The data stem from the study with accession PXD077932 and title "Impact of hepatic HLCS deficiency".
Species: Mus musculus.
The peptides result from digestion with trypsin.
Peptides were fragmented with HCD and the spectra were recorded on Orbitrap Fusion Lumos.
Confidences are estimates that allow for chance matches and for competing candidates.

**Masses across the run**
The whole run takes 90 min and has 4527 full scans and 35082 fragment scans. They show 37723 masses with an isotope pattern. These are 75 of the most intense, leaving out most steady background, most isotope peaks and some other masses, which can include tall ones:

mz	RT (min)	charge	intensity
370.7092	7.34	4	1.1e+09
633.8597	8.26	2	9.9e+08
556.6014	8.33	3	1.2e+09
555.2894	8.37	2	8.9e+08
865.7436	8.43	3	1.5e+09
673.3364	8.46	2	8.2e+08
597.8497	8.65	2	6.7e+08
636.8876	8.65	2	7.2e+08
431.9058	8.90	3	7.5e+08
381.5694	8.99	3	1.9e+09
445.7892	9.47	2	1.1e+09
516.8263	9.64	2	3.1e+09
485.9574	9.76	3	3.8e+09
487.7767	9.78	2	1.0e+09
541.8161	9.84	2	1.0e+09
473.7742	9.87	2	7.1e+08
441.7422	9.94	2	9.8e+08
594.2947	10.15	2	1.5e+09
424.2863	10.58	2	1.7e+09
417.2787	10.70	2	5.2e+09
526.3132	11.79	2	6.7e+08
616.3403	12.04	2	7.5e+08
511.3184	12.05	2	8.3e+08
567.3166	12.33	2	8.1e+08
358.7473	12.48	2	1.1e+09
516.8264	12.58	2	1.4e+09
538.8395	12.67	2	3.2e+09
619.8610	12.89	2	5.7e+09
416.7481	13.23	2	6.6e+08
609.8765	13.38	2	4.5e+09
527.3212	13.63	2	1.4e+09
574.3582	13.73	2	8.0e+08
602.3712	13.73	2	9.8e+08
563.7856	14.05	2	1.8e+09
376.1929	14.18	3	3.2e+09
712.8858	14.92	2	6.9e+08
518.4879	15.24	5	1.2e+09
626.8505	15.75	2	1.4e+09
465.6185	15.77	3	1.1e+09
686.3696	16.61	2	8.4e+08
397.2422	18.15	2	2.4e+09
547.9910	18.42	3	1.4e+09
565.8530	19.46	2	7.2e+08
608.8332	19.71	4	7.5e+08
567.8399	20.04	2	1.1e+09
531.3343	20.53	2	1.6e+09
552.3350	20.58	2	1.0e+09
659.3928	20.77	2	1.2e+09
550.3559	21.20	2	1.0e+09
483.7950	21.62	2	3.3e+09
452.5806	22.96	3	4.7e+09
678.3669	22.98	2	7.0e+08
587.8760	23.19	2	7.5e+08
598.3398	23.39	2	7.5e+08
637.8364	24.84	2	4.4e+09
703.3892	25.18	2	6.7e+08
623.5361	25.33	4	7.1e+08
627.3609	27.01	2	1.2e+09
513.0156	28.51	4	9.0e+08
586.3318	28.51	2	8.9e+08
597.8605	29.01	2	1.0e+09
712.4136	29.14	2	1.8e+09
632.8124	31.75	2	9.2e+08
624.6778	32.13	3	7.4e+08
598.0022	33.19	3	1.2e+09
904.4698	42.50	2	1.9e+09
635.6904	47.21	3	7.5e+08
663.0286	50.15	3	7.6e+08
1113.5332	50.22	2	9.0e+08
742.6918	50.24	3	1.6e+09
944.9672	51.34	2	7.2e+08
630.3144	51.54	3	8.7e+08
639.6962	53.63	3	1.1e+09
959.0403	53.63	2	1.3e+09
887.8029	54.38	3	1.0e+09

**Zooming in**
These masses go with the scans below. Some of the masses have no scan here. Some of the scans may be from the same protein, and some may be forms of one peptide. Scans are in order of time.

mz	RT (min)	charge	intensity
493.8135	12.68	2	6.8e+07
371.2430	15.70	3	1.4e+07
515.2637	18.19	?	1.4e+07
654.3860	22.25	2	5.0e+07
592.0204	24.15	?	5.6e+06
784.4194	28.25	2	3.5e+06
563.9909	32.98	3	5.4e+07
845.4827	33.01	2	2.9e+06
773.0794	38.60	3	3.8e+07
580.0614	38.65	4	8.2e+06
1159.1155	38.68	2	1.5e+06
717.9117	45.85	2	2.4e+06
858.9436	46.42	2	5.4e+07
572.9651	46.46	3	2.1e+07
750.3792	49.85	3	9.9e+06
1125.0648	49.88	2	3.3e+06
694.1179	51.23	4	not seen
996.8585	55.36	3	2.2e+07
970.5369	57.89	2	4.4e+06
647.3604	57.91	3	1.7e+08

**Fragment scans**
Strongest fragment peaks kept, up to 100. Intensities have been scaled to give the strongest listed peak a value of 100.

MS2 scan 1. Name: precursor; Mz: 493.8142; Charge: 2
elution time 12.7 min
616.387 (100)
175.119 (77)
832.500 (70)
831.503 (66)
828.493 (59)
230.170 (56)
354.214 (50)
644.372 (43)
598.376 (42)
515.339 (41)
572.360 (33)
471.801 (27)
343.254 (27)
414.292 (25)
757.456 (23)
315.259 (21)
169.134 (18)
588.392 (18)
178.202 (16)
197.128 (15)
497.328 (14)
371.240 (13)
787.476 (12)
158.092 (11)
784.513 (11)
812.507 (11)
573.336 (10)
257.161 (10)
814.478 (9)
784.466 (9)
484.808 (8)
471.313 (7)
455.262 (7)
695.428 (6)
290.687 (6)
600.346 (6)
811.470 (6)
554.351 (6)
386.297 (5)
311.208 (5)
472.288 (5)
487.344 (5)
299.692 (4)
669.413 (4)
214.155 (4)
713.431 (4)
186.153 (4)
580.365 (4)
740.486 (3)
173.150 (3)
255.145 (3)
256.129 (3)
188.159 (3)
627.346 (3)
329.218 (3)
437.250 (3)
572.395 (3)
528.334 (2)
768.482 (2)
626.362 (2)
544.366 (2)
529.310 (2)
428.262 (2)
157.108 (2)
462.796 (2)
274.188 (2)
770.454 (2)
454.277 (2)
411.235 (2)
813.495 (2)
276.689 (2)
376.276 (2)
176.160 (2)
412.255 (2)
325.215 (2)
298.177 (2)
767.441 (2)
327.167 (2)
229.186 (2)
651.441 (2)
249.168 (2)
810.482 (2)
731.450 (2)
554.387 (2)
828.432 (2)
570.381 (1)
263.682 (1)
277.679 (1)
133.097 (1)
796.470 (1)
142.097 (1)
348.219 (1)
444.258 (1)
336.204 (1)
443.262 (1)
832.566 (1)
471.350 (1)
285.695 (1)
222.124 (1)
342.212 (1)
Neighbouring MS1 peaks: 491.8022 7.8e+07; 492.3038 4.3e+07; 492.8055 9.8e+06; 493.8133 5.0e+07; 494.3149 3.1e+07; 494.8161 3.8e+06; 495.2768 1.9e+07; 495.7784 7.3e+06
Ions assigned:
175.119  y1
274.188  y2
371.240  y3
472.288  y4
573.336  y5
644.372  y6
343.254  b1
414.292  b2
515.339  b3
616.387  b4
812.507  b6
157.108  y1-18
158.092  y1-17
257.161  y2-17
354.214  y3-17
454.277  y4-18
455.262  y4-17
626.362  y6-18
627.346  y6-17
497.328  b3-18
598.376  b4-18
695.428  b5-18
315.259  a1
386.297  a2
487.344  a3
588.392  a4
784.513  a6
484.808  prec-18^2
169.134  int(PV-28)
197.128  int(PV)
298.177  int(TPV)
230.170  cleaved tag
Best candidate: [TMT6plex]-LATTPVR - 99%

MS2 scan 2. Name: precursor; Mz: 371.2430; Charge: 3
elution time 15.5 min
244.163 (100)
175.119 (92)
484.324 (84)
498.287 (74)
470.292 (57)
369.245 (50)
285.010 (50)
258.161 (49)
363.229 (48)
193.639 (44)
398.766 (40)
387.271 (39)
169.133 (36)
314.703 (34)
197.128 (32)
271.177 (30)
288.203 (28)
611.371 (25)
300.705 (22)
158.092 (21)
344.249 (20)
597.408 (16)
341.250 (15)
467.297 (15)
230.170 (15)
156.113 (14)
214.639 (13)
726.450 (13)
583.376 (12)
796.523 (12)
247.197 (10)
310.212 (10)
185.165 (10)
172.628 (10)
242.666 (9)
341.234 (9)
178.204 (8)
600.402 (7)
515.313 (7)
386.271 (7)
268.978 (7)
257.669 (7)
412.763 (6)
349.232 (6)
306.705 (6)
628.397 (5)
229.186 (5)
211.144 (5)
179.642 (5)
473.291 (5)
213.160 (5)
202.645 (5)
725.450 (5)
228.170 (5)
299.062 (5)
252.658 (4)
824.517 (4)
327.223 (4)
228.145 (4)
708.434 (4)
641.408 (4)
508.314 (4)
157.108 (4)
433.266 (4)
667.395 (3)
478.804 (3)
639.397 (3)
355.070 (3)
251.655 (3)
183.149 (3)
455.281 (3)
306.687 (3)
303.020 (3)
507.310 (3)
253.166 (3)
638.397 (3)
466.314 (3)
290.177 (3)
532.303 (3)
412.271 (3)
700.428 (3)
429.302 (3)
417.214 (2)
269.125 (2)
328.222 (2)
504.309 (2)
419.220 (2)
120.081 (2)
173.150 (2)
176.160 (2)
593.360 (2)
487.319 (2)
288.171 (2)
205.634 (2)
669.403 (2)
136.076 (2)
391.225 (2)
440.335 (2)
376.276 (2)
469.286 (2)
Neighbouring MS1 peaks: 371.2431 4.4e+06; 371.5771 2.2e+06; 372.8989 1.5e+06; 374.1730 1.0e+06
Ions assigned:
175.119  y1
288.203  y2
387.271  y3
484.324  y4
242.666  y4^2
597.408  y5
726.450  y6
386.271  b1
193.639  b1^2
515.313  b2
258.161  b2^2
628.397  b3
314.703  b3^2
725.450  b4
363.229  b4^2
824.517  b5
412.763  b5^2
157.108  y1-18
158.092  y1-17
271.177  y2-17
466.314  y4-18
467.297  y4-17
498.287  b2-17
611.371  b3-17
487.319  a2
600.402  a3
796.523  a5
169.133  int(PV-28)
183.149  int(LP-28)
185.165  int(VL-28)
197.128  int(PV)
211.144  int(LP)
213.160  int(VL)
310.212  int(LPV)
230.170  cleaved tag
Best candidate: [TMT6plex]-RELPVLR - 99%

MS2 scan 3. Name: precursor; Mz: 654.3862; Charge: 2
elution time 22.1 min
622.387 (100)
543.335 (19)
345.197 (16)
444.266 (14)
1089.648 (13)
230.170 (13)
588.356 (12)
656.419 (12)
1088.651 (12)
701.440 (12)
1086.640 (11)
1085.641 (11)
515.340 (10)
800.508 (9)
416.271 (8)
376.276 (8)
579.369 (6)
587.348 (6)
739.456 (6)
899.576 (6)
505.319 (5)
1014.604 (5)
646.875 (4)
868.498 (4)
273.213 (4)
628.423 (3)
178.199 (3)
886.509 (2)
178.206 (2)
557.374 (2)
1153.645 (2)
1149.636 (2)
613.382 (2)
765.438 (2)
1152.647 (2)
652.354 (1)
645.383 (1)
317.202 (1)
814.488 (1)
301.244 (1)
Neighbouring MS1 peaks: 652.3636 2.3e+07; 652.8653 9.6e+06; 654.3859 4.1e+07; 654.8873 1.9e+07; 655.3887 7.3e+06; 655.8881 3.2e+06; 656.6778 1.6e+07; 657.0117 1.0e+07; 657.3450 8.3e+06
Ions assigned:
376.276  y1
505.319  y2
652.354  y3
765.438  y4
345.197  b1
444.266  b2
543.335  b3
656.419  b4
588.356  y3-64
701.440  y4-64
800.508  y5-64
899.576  y6-64
739.456  b5-64
868.498  b6-64
317.202  a1
416.271  a2
515.340  a3
628.423  a4
622.387  prec-64^2
645.383  prec-18^2
230.170  cleaved tag
Best candidate: [TMT6plex]-DVVLM[Oxidation]EK[TMT6plex] - 99%

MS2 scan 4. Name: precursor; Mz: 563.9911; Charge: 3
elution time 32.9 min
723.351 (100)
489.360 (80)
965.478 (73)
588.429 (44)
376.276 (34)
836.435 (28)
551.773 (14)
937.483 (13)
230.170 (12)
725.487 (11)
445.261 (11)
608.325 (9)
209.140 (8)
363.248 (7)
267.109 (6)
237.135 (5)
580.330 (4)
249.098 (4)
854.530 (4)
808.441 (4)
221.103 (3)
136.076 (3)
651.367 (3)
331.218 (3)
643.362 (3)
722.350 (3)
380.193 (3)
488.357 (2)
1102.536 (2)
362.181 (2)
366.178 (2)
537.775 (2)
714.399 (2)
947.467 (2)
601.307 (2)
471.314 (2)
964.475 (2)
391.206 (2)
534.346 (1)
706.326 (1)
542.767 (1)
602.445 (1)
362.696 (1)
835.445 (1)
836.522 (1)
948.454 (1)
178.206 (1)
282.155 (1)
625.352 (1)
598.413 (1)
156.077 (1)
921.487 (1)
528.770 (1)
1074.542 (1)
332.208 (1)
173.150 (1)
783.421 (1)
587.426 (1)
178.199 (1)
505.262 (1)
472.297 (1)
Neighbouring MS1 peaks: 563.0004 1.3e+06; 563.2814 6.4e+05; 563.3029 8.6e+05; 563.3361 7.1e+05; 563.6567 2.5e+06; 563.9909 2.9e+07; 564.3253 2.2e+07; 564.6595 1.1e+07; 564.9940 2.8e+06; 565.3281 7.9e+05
Ions assigned:
376.276  y1
489.360  y2
588.429  y3
725.487  y4
363.248  y4^2
854.530  y5
331.218  b1
445.261  b2
608.325  b3
723.351  b4
836.435  b5
965.478  b6
1102.536  b7
551.773  b7^2
601.307  b8^2
836.522  y5-18
706.326  b4-17
947.467  b6-18
948.454  b6-17
542.767  b7-18^2
580.330  a3
808.441  a5
937.483  a6
1074.542  a7
209.140  int(HV-28)
237.135  int(HV)
249.098  int(EH-18)
267.109  int(EH)
362.181  int(IEH-18)
366.178  int(EHV)
380.193  int(IEH)
136.076  imm(Y)
230.170  cleaved tag
Best candidate: [TMT6plex]-TNYDIEHVIK[TMT6plex] - 99%

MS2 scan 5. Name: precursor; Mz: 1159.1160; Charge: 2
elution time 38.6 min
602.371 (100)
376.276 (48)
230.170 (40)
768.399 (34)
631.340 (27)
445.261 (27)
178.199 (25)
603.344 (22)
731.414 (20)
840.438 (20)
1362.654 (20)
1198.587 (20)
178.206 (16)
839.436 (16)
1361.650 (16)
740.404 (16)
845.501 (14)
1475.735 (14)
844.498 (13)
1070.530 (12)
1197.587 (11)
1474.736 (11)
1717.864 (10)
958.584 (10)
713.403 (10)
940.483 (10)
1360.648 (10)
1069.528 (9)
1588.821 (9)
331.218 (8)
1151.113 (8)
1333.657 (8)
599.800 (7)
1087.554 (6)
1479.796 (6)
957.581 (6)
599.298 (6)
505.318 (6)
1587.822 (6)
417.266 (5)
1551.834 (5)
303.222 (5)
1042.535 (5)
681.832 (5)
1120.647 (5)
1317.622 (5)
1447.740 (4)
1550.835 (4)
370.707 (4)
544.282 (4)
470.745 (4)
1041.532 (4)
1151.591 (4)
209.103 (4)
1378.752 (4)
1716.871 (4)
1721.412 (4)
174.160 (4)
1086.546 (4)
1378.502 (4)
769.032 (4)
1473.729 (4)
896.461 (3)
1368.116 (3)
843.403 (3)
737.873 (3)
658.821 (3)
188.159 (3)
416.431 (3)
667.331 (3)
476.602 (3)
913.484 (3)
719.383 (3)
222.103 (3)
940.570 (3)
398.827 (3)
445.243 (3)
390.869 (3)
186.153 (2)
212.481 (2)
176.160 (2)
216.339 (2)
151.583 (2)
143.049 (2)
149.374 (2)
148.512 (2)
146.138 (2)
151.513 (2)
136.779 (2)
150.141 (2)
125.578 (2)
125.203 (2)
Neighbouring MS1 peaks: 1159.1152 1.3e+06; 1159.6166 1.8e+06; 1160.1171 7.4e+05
Ions assigned:
376.276  y1
505.318  y2
602.371  y3
731.414  y4
844.498  y5
957.581  y6
1120.647  y7
331.218  b1
445.261  b2
631.340  b3
768.399  b4
839.436  b5
940.483  b6
1069.528  b7
1197.587  b8
599.298  b8^2
1360.648  b9
1473.729  b10
713.403  y4-18
303.222  a1
417.266  a2
603.344  a3
740.404  a4
1041.532  a7
209.103  int(HA)
230.170  cleaved tag
599.800  b8^2+i
1042.535  a7+i
1070.530  b7+i
Best candidate: [TMT6plex]-TNWHATEQYIIEPEK[TMT6plex] - 99%

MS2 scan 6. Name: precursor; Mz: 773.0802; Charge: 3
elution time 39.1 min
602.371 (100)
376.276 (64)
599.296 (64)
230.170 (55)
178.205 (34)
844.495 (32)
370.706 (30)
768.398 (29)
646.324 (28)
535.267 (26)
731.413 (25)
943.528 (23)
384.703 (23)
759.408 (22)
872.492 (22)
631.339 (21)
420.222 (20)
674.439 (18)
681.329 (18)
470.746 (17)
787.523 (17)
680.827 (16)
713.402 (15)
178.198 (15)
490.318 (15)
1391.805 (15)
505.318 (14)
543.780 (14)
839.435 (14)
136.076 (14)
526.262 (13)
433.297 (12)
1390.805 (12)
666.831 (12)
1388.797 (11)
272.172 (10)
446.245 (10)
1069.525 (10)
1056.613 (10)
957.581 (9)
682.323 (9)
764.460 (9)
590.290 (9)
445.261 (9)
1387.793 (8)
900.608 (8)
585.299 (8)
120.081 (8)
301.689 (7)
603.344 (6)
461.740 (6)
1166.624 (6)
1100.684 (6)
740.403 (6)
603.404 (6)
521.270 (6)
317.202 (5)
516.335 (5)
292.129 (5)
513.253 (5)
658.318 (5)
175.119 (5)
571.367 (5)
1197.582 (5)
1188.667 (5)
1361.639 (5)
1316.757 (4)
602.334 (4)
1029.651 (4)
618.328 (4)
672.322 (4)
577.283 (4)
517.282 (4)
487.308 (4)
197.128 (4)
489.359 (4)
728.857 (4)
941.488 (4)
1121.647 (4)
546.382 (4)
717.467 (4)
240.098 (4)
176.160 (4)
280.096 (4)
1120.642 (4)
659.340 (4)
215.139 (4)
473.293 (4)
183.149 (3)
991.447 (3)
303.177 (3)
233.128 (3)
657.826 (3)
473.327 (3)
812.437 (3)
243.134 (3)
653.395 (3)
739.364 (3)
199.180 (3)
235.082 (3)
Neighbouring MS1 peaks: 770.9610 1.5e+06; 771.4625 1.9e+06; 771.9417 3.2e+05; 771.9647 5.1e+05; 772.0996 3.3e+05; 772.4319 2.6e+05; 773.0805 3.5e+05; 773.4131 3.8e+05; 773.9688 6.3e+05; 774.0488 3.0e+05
Same neutral mass as scan 5, in a different charge state and at about the same time. Recurring here: scan 5's b8^2, y1, y2, y3, y4, y5, y6 and y7.
Ions assigned:
376.276  y1
505.318  y2
602.371  y3
301.689  y3^2
731.413  y4
844.495  y5
957.581  y6
1120.642  y7
445.261  b2
631.339  b3
768.398  b4
384.703  b4^2
839.435  b5
420.222  b5^2
470.746  b6^2
1069.525  b7
535.267  b7^2
1197.582  b8
599.296  b8^2
680.827  b9^2
487.308  y2-18
713.402  y4-18
461.740  b6-18^2
526.262  b7-18^2
590.290  b8-18^2
728.857  b10-17^2
603.344  a3
740.403  a4
215.139  int(IE-28)
243.134  int(IE)
292.129  int(QY)
136.076  imm(Y)
230.170  cleaved tag
681.329  b9^2+i
1121.647  y7+i
Best candidate: [TMT6plex]-TNWHATEQYIIEPEK[TMT6plex] - 99%

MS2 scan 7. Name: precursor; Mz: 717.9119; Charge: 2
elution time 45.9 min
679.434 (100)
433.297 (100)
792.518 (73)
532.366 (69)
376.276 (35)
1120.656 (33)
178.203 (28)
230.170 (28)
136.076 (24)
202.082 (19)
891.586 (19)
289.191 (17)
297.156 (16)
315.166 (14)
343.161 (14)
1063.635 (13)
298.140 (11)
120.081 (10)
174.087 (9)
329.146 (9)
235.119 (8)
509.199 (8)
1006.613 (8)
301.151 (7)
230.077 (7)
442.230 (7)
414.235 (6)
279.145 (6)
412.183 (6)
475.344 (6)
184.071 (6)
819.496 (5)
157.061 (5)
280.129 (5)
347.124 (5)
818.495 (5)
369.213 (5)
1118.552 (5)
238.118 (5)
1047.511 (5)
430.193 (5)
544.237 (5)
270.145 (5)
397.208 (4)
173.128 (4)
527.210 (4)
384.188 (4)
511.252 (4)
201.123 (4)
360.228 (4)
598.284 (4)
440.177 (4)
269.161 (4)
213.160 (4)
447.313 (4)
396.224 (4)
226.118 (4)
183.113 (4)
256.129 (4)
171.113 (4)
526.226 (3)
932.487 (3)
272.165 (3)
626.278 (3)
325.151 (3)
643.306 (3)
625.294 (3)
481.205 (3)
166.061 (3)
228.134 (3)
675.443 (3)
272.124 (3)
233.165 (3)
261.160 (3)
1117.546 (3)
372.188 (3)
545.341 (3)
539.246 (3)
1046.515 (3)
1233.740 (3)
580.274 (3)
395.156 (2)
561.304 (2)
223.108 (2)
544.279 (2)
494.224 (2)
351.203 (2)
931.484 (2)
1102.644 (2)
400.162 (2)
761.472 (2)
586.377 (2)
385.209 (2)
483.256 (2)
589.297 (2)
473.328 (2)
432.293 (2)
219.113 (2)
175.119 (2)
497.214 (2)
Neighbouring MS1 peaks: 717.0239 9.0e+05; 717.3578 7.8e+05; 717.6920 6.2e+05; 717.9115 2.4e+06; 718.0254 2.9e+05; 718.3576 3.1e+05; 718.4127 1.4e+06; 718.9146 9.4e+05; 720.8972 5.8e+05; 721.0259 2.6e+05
Ions assigned:
376.276  y1
433.297  y2
532.366  y3
679.434  y4
792.518  y5
891.586  y6
1006.613  y7
1063.635  y8
1120.656  y9
1233.740  y10
202.082  b2
315.166  b3
372.188  b4
544.237  b6
643.306  b7
1102.644  y9-18
184.071  b2-18
297.156  b3-18
298.140  b3-17
412.183  b5-17
526.226  b6-18
527.210  b6-17
625.294  b7-18
626.278  b7-17
174.087  a2
171.113  int(LG)
173.128  int(SL-28)
183.113  int(SL-18)
201.123  int(SL)
213.160  int(VL)
228.134  int(LGG)
230.077  int(GGD)
233.165  int(LF-28)
261.160  int(LF)
272.124  int(GDV)
329.146  int(GGDV)
343.161  int(LGGD)
360.228  int(VLF)
385.209  int(GDVL)
120.081  imm(F)
230.170  cleaved tag
Best candidate: NSLGGDVLFVGK[TMT6plex] - 99%

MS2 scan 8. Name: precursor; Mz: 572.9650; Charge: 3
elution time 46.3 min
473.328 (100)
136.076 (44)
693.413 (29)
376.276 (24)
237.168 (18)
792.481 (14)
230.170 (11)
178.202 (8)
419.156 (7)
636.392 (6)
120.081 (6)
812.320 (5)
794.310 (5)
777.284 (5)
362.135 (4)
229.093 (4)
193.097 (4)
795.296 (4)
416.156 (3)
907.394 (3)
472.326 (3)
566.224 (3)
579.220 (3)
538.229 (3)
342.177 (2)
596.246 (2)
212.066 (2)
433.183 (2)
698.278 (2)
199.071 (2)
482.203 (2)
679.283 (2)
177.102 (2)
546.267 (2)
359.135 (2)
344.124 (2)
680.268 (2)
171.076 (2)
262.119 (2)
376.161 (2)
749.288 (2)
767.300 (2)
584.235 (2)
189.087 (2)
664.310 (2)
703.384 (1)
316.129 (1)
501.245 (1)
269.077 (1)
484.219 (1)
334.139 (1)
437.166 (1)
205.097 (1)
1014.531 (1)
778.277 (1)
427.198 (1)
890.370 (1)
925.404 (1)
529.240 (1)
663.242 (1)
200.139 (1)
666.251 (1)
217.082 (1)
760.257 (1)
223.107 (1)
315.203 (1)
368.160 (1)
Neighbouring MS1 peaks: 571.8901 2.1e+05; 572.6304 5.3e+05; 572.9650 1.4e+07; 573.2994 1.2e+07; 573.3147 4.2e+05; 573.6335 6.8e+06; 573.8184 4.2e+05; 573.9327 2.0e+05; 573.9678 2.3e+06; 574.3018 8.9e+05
Ions assigned:
376.276  y1
473.328  y2
237.168  y2^2
636.392  y3
693.413  y4
792.481  y5
217.082  b2
437.166  b4
584.235  b5
698.278  b6
812.320  b7
925.404  b8
199.071  b2-18
362.135  b3-18
419.156  b4-18
566.224  b5-18
680.268  b6-18
794.310  b7-18
795.296  b7-17
907.394  b8-18
189.087  a2
177.102  int(GF-28)
205.097  int(GF)
229.093  int(NN)
262.119  int(FN)
342.177  int(NNI)
368.160  int(YGF)
376.161  int(FNN)
433.183  int(GFNN)
482.203  int(YGFN)
120.081  imm(F)
136.076  imm(Y)
230.170  cleaved tag
Best candidate: ESYGFNNIVGYPK[TMT6plex] - 99%

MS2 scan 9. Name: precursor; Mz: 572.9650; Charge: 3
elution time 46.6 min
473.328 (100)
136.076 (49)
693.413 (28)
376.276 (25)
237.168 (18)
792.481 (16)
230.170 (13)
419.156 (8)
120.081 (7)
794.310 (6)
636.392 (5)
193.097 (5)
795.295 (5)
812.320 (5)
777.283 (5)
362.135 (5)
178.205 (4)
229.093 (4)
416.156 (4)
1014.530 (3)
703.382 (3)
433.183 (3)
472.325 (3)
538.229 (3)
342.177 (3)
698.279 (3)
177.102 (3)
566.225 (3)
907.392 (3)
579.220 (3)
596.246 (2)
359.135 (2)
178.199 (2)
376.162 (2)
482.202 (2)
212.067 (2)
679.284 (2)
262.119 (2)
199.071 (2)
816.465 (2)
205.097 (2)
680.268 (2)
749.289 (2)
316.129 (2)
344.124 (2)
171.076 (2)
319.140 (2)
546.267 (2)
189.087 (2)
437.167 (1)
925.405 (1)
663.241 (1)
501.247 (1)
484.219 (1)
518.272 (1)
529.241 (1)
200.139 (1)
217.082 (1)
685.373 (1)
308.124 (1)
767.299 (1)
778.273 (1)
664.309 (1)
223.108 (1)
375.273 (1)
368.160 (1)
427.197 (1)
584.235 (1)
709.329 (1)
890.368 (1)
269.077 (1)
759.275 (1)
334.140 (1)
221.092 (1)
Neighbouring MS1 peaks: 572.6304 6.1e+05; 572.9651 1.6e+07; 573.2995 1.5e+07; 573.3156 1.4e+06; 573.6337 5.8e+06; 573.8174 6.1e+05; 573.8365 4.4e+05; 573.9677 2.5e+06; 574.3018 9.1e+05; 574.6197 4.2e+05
Same precursor as scan 8 and at about the same time. Recurring here: that scan's b7, b8, y1, y2, y2^2, y3, y4 and y5.
Ions assigned:
376.276  y1
473.328  y2
237.168  y2^2
636.392  y3
693.413  y4
792.481  y5
217.082  b2
437.167  b4
584.235  b5
698.279  b6
812.320  b7
925.405  b8
199.071  b2-18
362.135  b3-18
419.156  b4-18
566.225  b5-18
680.268  b6-18
794.310  b7-18
795.295  b7-17
907.392  b8-18
189.087  a2
177.102  int(GF-28)
193.097  int(YG-28)
205.097  int(GF)
221.092  int(YG)
229.093  int(NN)
262.119  int(FN)
308.124  int(SYG)
319.140  int(GFN)
342.177  int(NNI)
368.160  int(YGF)
376.162  int(FNN)
433.183  int(GFNN)
482.202  int(YGFN)
120.081  imm(F)
136.076  imm(Y)
230.170  cleaved tag
Best candidate: ESYGFNNIVGYPK[TMT6plex] - 99%

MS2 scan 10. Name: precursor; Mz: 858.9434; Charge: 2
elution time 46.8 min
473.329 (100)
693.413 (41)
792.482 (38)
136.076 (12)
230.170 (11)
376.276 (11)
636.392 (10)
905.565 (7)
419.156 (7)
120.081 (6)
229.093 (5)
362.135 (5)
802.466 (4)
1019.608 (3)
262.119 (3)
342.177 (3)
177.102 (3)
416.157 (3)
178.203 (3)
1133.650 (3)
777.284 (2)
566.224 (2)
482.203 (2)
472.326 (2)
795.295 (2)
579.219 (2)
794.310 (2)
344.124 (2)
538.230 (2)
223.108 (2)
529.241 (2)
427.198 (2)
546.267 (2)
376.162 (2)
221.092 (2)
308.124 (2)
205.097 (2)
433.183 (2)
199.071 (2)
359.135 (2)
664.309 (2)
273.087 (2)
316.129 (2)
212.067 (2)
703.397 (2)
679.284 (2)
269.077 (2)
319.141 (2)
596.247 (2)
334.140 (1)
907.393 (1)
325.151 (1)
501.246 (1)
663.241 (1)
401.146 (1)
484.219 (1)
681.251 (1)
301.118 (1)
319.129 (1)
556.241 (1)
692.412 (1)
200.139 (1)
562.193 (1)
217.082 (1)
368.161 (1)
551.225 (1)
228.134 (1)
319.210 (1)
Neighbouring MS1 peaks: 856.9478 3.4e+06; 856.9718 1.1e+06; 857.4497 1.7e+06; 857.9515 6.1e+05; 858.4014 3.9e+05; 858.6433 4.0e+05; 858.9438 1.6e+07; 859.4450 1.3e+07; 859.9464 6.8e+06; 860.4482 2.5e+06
Same neutral mass as scan 8, at another charge. Recurring here: that scan's b2, y1, y2, y3, y4 and y5.
Ions assigned:
376.276  y1
473.329  y2
636.392  y3
693.413  y4
792.482  y5
905.565  y6
1019.608  y7
1133.650  y8
217.082  b2
199.071  b2-18
362.135  b3-18
419.156  b4-18
566.224  b5-18
681.251  b6-17
794.310  b7-18
795.295  b7-17
907.393  b8-18
177.102  int(GF-28)
200.139  int(NI-28)
205.097  int(GF)
221.092  int(YG)
228.134  int(NI)
229.093  int(NN)
262.119  int(FN)
308.124  int(SYG)
319.141  int(GFN)
342.177  int(NNI)
368.161  int(YGF)
376.162  int(FNN)
433.183  int(GFNN)
482.203  int(YGFN)
120.081  imm(F)
136.076  imm(Y)
230.170  cleaved tag
Best candidate: ESYGFNNIVGYPK[TMT6plex] - 99%

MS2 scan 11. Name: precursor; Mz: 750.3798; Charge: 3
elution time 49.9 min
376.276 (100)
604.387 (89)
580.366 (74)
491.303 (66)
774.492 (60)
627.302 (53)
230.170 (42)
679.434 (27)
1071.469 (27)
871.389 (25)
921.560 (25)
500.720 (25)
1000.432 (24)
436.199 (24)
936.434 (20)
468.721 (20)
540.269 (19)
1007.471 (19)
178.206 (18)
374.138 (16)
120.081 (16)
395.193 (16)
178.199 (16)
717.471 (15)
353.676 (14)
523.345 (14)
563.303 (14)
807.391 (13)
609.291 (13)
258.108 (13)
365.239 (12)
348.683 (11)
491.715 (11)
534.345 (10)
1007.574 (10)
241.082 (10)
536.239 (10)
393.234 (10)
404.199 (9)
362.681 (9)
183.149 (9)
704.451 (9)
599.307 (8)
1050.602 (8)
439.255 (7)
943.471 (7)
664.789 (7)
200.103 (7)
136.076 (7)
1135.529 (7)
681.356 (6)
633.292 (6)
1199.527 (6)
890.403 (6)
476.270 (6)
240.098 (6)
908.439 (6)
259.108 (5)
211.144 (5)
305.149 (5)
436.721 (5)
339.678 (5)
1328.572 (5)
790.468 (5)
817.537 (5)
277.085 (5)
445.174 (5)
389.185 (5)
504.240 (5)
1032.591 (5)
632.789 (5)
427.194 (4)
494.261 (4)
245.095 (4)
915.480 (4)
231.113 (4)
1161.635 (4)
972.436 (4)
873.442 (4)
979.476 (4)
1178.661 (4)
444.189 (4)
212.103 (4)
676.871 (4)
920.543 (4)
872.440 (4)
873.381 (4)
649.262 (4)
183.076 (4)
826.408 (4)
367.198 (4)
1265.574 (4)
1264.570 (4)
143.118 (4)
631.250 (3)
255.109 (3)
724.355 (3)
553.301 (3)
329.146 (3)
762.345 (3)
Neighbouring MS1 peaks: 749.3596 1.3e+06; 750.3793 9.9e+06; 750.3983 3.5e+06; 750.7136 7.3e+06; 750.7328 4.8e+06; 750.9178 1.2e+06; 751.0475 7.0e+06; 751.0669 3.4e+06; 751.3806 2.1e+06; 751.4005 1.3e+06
Ions assigned:
376.276  y1
491.303  y2
604.387  y3
717.471  y4
774.492  y5
921.560  y6
1050.602  y7
1178.661  y8
393.234  b1
540.269  b2
627.302  b3
724.355  b4
871.389  b5
1000.432  b6
1071.469  b7
1199.527  b8
1328.572  b9
1032.591  y7-18
1161.635  y8-17
681.356  y10-17^2
476.270  b2-64
563.303  b3-64
609.291  b3-18
807.391  b5-64
936.434  b6-64
1007.471  b7-64
1135.529  b8-64
1264.570  b9-64
365.239  a1
599.307  a3
972.436  a6
200.103  int(AQ)
240.098  int(QE-18)
245.095  int(PM[Oxidation])
258.108  int(QE)
277.085  int(M[Oxidation]E)
329.146  int(EAQ)
374.138  int(PM[Oxidation]E)
445.174  int(PM[Oxidation]EA)
120.081  imm(F)
136.076  imm(Y)
230.170  cleaved tag
1265.574  b9-64+i
Best candidate: [TMT6plex]-YM[Oxidation]SPM[Oxidation]EAQEFGILDK[TMT6plex] - 99%

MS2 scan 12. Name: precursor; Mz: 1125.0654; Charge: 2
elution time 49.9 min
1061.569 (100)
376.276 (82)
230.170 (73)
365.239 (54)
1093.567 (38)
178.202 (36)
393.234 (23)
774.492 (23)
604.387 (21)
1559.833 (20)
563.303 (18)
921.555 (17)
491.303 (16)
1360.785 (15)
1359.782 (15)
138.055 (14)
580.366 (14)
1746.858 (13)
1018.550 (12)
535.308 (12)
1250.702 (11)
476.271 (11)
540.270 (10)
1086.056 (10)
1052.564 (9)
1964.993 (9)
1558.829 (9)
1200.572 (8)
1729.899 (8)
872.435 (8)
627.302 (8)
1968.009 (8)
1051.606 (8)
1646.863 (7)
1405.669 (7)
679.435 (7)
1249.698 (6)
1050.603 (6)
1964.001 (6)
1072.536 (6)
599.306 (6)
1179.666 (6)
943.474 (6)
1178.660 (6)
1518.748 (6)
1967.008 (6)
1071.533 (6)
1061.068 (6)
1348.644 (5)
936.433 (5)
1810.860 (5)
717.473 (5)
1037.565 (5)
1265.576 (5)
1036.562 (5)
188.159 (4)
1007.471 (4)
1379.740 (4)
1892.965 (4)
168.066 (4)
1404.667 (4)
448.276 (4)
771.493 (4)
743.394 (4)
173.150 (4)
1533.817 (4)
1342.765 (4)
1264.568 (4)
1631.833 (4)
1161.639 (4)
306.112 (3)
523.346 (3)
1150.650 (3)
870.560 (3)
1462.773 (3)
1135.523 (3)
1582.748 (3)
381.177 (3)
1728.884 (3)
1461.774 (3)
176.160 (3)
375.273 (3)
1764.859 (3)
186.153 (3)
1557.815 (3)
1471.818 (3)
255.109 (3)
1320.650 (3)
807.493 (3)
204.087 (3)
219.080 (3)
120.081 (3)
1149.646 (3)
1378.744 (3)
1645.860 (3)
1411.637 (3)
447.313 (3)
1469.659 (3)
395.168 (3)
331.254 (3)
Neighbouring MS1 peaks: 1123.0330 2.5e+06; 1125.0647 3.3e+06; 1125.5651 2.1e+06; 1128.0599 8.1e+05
Same neutral mass as scan 11, in a different charge state and at about the same time. Shared peaks include scan 11's y1, y2, y3, y4, y5, y6, y7 and y8.
Ions assigned:
376.276  y1
491.303  y2
604.387  y3
717.473  y4
774.492  y5
921.555  y6
1050.603  y7
1178.660  y8
1249.698  y9
1378.744  y10
393.234  b1
540.270  b2
627.302  b3
1161.639  y8-17
1461.774  y11-64
1558.829  y12-64
1645.860  y13-64
476.271  b2-64
563.303  b3-64
936.433  b6-64
1007.471  b7-64
1135.523  b8-64
1264.568  b9-64
1411.637  b10-64
365.239  a1
599.306  a3
120.081  imm(F)
230.170  cleaved tag
1051.606  y7+i
1179.666  y8+i
1265.576  b9-64+i
1379.740  y10+i
1462.773  y11-64+i
Best candidate: [TMT6plex]-YM[Oxidation]SPM[Oxidation]EAQEFGILDK[TMT6plex] - 99%

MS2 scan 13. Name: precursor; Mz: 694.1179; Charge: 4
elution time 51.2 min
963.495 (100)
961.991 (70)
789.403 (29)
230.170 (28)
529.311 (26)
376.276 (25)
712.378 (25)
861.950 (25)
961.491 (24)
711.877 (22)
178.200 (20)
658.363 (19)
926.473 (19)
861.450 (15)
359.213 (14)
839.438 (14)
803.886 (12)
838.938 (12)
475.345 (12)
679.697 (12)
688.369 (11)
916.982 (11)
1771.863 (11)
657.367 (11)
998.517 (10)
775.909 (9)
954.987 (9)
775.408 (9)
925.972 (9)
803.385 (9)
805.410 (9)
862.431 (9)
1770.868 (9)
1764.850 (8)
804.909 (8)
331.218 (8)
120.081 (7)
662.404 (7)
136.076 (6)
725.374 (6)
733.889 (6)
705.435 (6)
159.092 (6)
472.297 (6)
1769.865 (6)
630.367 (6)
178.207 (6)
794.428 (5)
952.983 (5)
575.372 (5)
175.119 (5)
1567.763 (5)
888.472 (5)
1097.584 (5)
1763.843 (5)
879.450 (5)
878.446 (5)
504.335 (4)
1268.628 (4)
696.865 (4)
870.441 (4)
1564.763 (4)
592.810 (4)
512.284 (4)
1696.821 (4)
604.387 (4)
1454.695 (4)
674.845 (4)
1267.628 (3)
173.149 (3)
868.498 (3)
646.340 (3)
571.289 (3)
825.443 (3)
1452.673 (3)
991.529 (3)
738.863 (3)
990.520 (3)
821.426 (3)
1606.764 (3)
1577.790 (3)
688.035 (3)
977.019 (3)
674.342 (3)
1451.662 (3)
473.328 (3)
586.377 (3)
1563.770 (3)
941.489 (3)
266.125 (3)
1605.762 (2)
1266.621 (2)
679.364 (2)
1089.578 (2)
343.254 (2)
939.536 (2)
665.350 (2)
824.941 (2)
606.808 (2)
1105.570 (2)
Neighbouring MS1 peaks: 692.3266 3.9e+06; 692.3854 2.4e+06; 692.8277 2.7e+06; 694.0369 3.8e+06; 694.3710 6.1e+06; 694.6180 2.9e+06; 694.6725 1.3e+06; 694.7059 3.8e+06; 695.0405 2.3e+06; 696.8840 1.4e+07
Ions assigned:
175.119  y1
529.311  y5
657.367  y6
794.428  y7
941.489  y8
998.517  y9
1097.584  y10
343.254  b1
646.340  b8^2
696.865  b9^2
725.374  b10^2
1577.790  b11
789.403  b11^2
838.938  b12^2
888.472  b13^2
916.982  b14^2
990.520  b15^2
512.284  y5-17
862.431  y16-17^2
120.081  imm(F)
136.076  imm(Y)
230.170  cleaved tag
839.438  b12^2+i
Best candidate: [TMT6plex]-LYERLEEETGQVVGFHQPGSIR - 98%

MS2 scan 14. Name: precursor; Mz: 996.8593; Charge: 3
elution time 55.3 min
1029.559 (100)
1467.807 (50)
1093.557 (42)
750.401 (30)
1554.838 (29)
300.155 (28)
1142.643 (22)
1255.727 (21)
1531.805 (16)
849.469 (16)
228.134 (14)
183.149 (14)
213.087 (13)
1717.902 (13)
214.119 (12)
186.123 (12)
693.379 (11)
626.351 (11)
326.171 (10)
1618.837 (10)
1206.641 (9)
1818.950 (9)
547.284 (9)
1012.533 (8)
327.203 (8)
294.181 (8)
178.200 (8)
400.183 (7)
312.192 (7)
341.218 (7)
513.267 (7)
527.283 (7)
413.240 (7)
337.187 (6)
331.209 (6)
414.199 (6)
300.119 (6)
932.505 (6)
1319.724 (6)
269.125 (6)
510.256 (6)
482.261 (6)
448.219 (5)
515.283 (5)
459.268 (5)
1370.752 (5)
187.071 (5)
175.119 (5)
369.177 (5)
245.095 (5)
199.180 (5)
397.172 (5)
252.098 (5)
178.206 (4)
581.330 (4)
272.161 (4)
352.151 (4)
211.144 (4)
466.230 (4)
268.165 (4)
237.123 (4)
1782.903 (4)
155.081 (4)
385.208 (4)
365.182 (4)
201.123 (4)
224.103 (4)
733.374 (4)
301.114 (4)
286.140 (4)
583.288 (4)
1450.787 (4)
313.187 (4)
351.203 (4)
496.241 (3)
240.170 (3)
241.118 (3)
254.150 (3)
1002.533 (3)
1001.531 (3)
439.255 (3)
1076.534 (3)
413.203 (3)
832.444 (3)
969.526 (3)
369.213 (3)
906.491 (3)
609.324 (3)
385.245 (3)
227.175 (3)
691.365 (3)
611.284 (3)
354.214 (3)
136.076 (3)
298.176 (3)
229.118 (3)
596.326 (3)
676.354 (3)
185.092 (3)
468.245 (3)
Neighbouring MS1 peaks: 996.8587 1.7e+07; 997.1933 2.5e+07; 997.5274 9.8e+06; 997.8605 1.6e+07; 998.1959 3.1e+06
Ions assigned:
175.119  y1
331.209  y3
459.268  y4
596.326  y5
693.379  y6
750.401  y7
849.469  y8
1093.557  y10
547.284  y10^2
1206.641  y11
1319.724  y12
1531.805  y14
1618.837  y15
187.071  b2
300.155  b3
413.240  b4
527.283  b5
626.351  b6
676.354  y6-17
733.374  y7-17
832.444  y8-17
932.505  y9-64
1029.559  y10-64
1076.534  y10-17
515.283  y10-64^2
1142.643  y11-64
1255.727  y12-64
1370.752  y13-64
1467.807  y14-64
1554.838  y15-64
1717.902  y16-64
1818.950  y17-64
510.256  b5-17
609.324  b6-17
272.161  a3
385.245  a4
254.150  int(VGP)
268.165  int(GPI)
269.125  int(NGP)
294.181  int(PIT-18)
300.119  int(SPD)
312.192  int(PIT)
313.187  int(NVV)
326.171  int(PDI)
327.203  int(INV)
341.218  int(IIN)
352.151  int(TYS)
369.213  int(GPIT)
413.203  int(SPDI)
439.255  int(PDIL)
136.076  imm(Y)
Best candidate: ADIINVVNGPITYSPDILPM[Oxidation]VGPHQGVR - 95%

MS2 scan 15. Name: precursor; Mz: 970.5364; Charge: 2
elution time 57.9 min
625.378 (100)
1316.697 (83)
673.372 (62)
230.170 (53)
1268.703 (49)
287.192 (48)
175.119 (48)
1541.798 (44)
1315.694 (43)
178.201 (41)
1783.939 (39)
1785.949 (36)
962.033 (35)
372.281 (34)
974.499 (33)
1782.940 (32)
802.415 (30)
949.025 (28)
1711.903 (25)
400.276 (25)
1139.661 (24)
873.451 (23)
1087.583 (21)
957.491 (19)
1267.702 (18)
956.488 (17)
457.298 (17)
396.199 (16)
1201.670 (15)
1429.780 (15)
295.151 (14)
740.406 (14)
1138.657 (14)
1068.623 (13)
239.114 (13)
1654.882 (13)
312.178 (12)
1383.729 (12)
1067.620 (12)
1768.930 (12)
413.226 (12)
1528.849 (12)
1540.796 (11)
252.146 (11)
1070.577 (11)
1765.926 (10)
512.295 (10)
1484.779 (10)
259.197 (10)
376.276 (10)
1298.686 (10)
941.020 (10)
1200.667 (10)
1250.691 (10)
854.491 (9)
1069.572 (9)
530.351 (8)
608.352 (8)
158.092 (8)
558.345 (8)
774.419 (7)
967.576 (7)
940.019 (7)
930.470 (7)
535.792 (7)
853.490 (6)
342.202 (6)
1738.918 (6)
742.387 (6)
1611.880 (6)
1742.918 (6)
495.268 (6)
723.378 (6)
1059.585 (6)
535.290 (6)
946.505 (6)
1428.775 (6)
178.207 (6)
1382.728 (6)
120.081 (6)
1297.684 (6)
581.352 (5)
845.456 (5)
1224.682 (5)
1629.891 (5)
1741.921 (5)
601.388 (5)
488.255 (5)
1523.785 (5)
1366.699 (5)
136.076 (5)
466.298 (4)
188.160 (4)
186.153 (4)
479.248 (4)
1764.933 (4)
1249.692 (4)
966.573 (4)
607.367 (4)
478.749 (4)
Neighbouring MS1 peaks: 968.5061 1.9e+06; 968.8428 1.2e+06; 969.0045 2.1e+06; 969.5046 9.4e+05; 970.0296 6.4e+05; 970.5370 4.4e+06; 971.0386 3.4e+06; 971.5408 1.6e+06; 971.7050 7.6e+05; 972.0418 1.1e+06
Ions assigned:
175.119  y1
312.178  y2
413.226  y3
512.295  y4
625.378  y5
740.406  y6
853.490  y7
966.573  y8
1067.620  y9
1138.657  y10
1267.702  y11
1382.728  y12
742.387  y13^2
1540.796  y14
287.192  b1
400.276  b2
457.298  b3
558.345  b4
673.372  b5
802.415  b6
873.451  b7
974.499  b8
1087.583  b9
1200.667  b10
1315.694  b11
1428.775  b12
158.092  y1-17
295.151  y2-17
396.199  y3-17
495.268  y4-17
607.367  y5-18
608.352  y5-17
723.378  y6-17
1249.692  y11-18
956.488  b8-18
1069.572  b9-18
1297.684  b11-18
259.197  a1
372.281  a2
530.351  a4
774.419  a6
845.456  a7
946.505  a8
1059.585  a9
239.114  int(TH)
342.202  int(IID)
230.170  cleaved tag
957.491  b8-18+i
1068.623  y9+i
1070.577  b9-18+i
Best candidate: [TMT6plex]-GIGTDEATIIDIVTHR - 99%

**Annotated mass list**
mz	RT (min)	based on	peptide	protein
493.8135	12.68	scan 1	[TMT6plex]-LATTPVR	Dmgdh
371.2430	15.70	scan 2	[TMT6plex]-RELPVLR	Dmgdh
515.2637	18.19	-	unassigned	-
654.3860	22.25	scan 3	[TMT6plex]-DVVLM[Oxidation]EK[TMT6plex]	Dmgdh
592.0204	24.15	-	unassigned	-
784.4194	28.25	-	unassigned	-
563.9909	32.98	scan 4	[TMT6plex]-TNYDIEHVIK[TMT6plex]	Anxa6
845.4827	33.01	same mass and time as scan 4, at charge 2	[TMT6plex]-TNYDIEHVIK[TMT6plex]	Anxa6
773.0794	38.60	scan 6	[TMT6plex]-TNWHATEQYIIEPEK[TMT6plex]	Dmgdh
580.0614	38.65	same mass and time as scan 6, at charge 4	[TMT6plex]-TNWHATEQYIIEPEK[TMT6plex]	Dmgdh
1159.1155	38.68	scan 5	[TMT6plex]-TNWHATEQYIIEPEK[TMT6plex]	Dmgdh
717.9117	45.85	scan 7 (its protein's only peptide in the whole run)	NSLGGDVLFVGK[TMT6plex]	Xrn2 (rests on one peptide)
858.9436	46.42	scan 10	ESYGFNNIVGYPK[TMT6plex]	Dmgdh
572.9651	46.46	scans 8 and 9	ESYGFNNIVGYPK[TMT6plex]	Dmgdh
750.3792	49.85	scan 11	[TMT6plex]-YM[Oxidation]SPM[Oxidation]EAQEFGILDK[TMT6plex]	Clpp
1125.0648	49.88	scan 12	[TMT6plex]-YM[Oxidation]SPM[Oxidation]EAQEFGILDK[TMT6plex]	Clpp
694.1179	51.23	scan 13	[TMT6plex]-LYERLEEETGQVVGFHQPGSIR	Dmgdh
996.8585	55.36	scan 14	ADIINVVNGPITYSPDILPM[Oxidation]VGPHQGVR	Dmgdh
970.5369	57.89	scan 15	[TMT6plex]-GIGTDEATIIDIVTHR	Anxa6
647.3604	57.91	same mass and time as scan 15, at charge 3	[TMT6plex]-GIGTDEATIIDIVTHR	Anxa6

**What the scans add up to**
- Scans 1, 2, 3, 5, 6, 8, 9, 10, 13 and 14: 7 peptides of Dimethylglycine dehydrogenase, mitochondrial (Dmgdh, Q9DBT9). These scans cover residues 68-74, 108-136, 147-161, 279-285, 355-382 and 440-452 of its 869 residues.
- Scans 4 and 15: 2 peptides of Annexin A6 (Anxa6, P14824). These scans cover residues 378-393 and 570-579 of its 673 residues.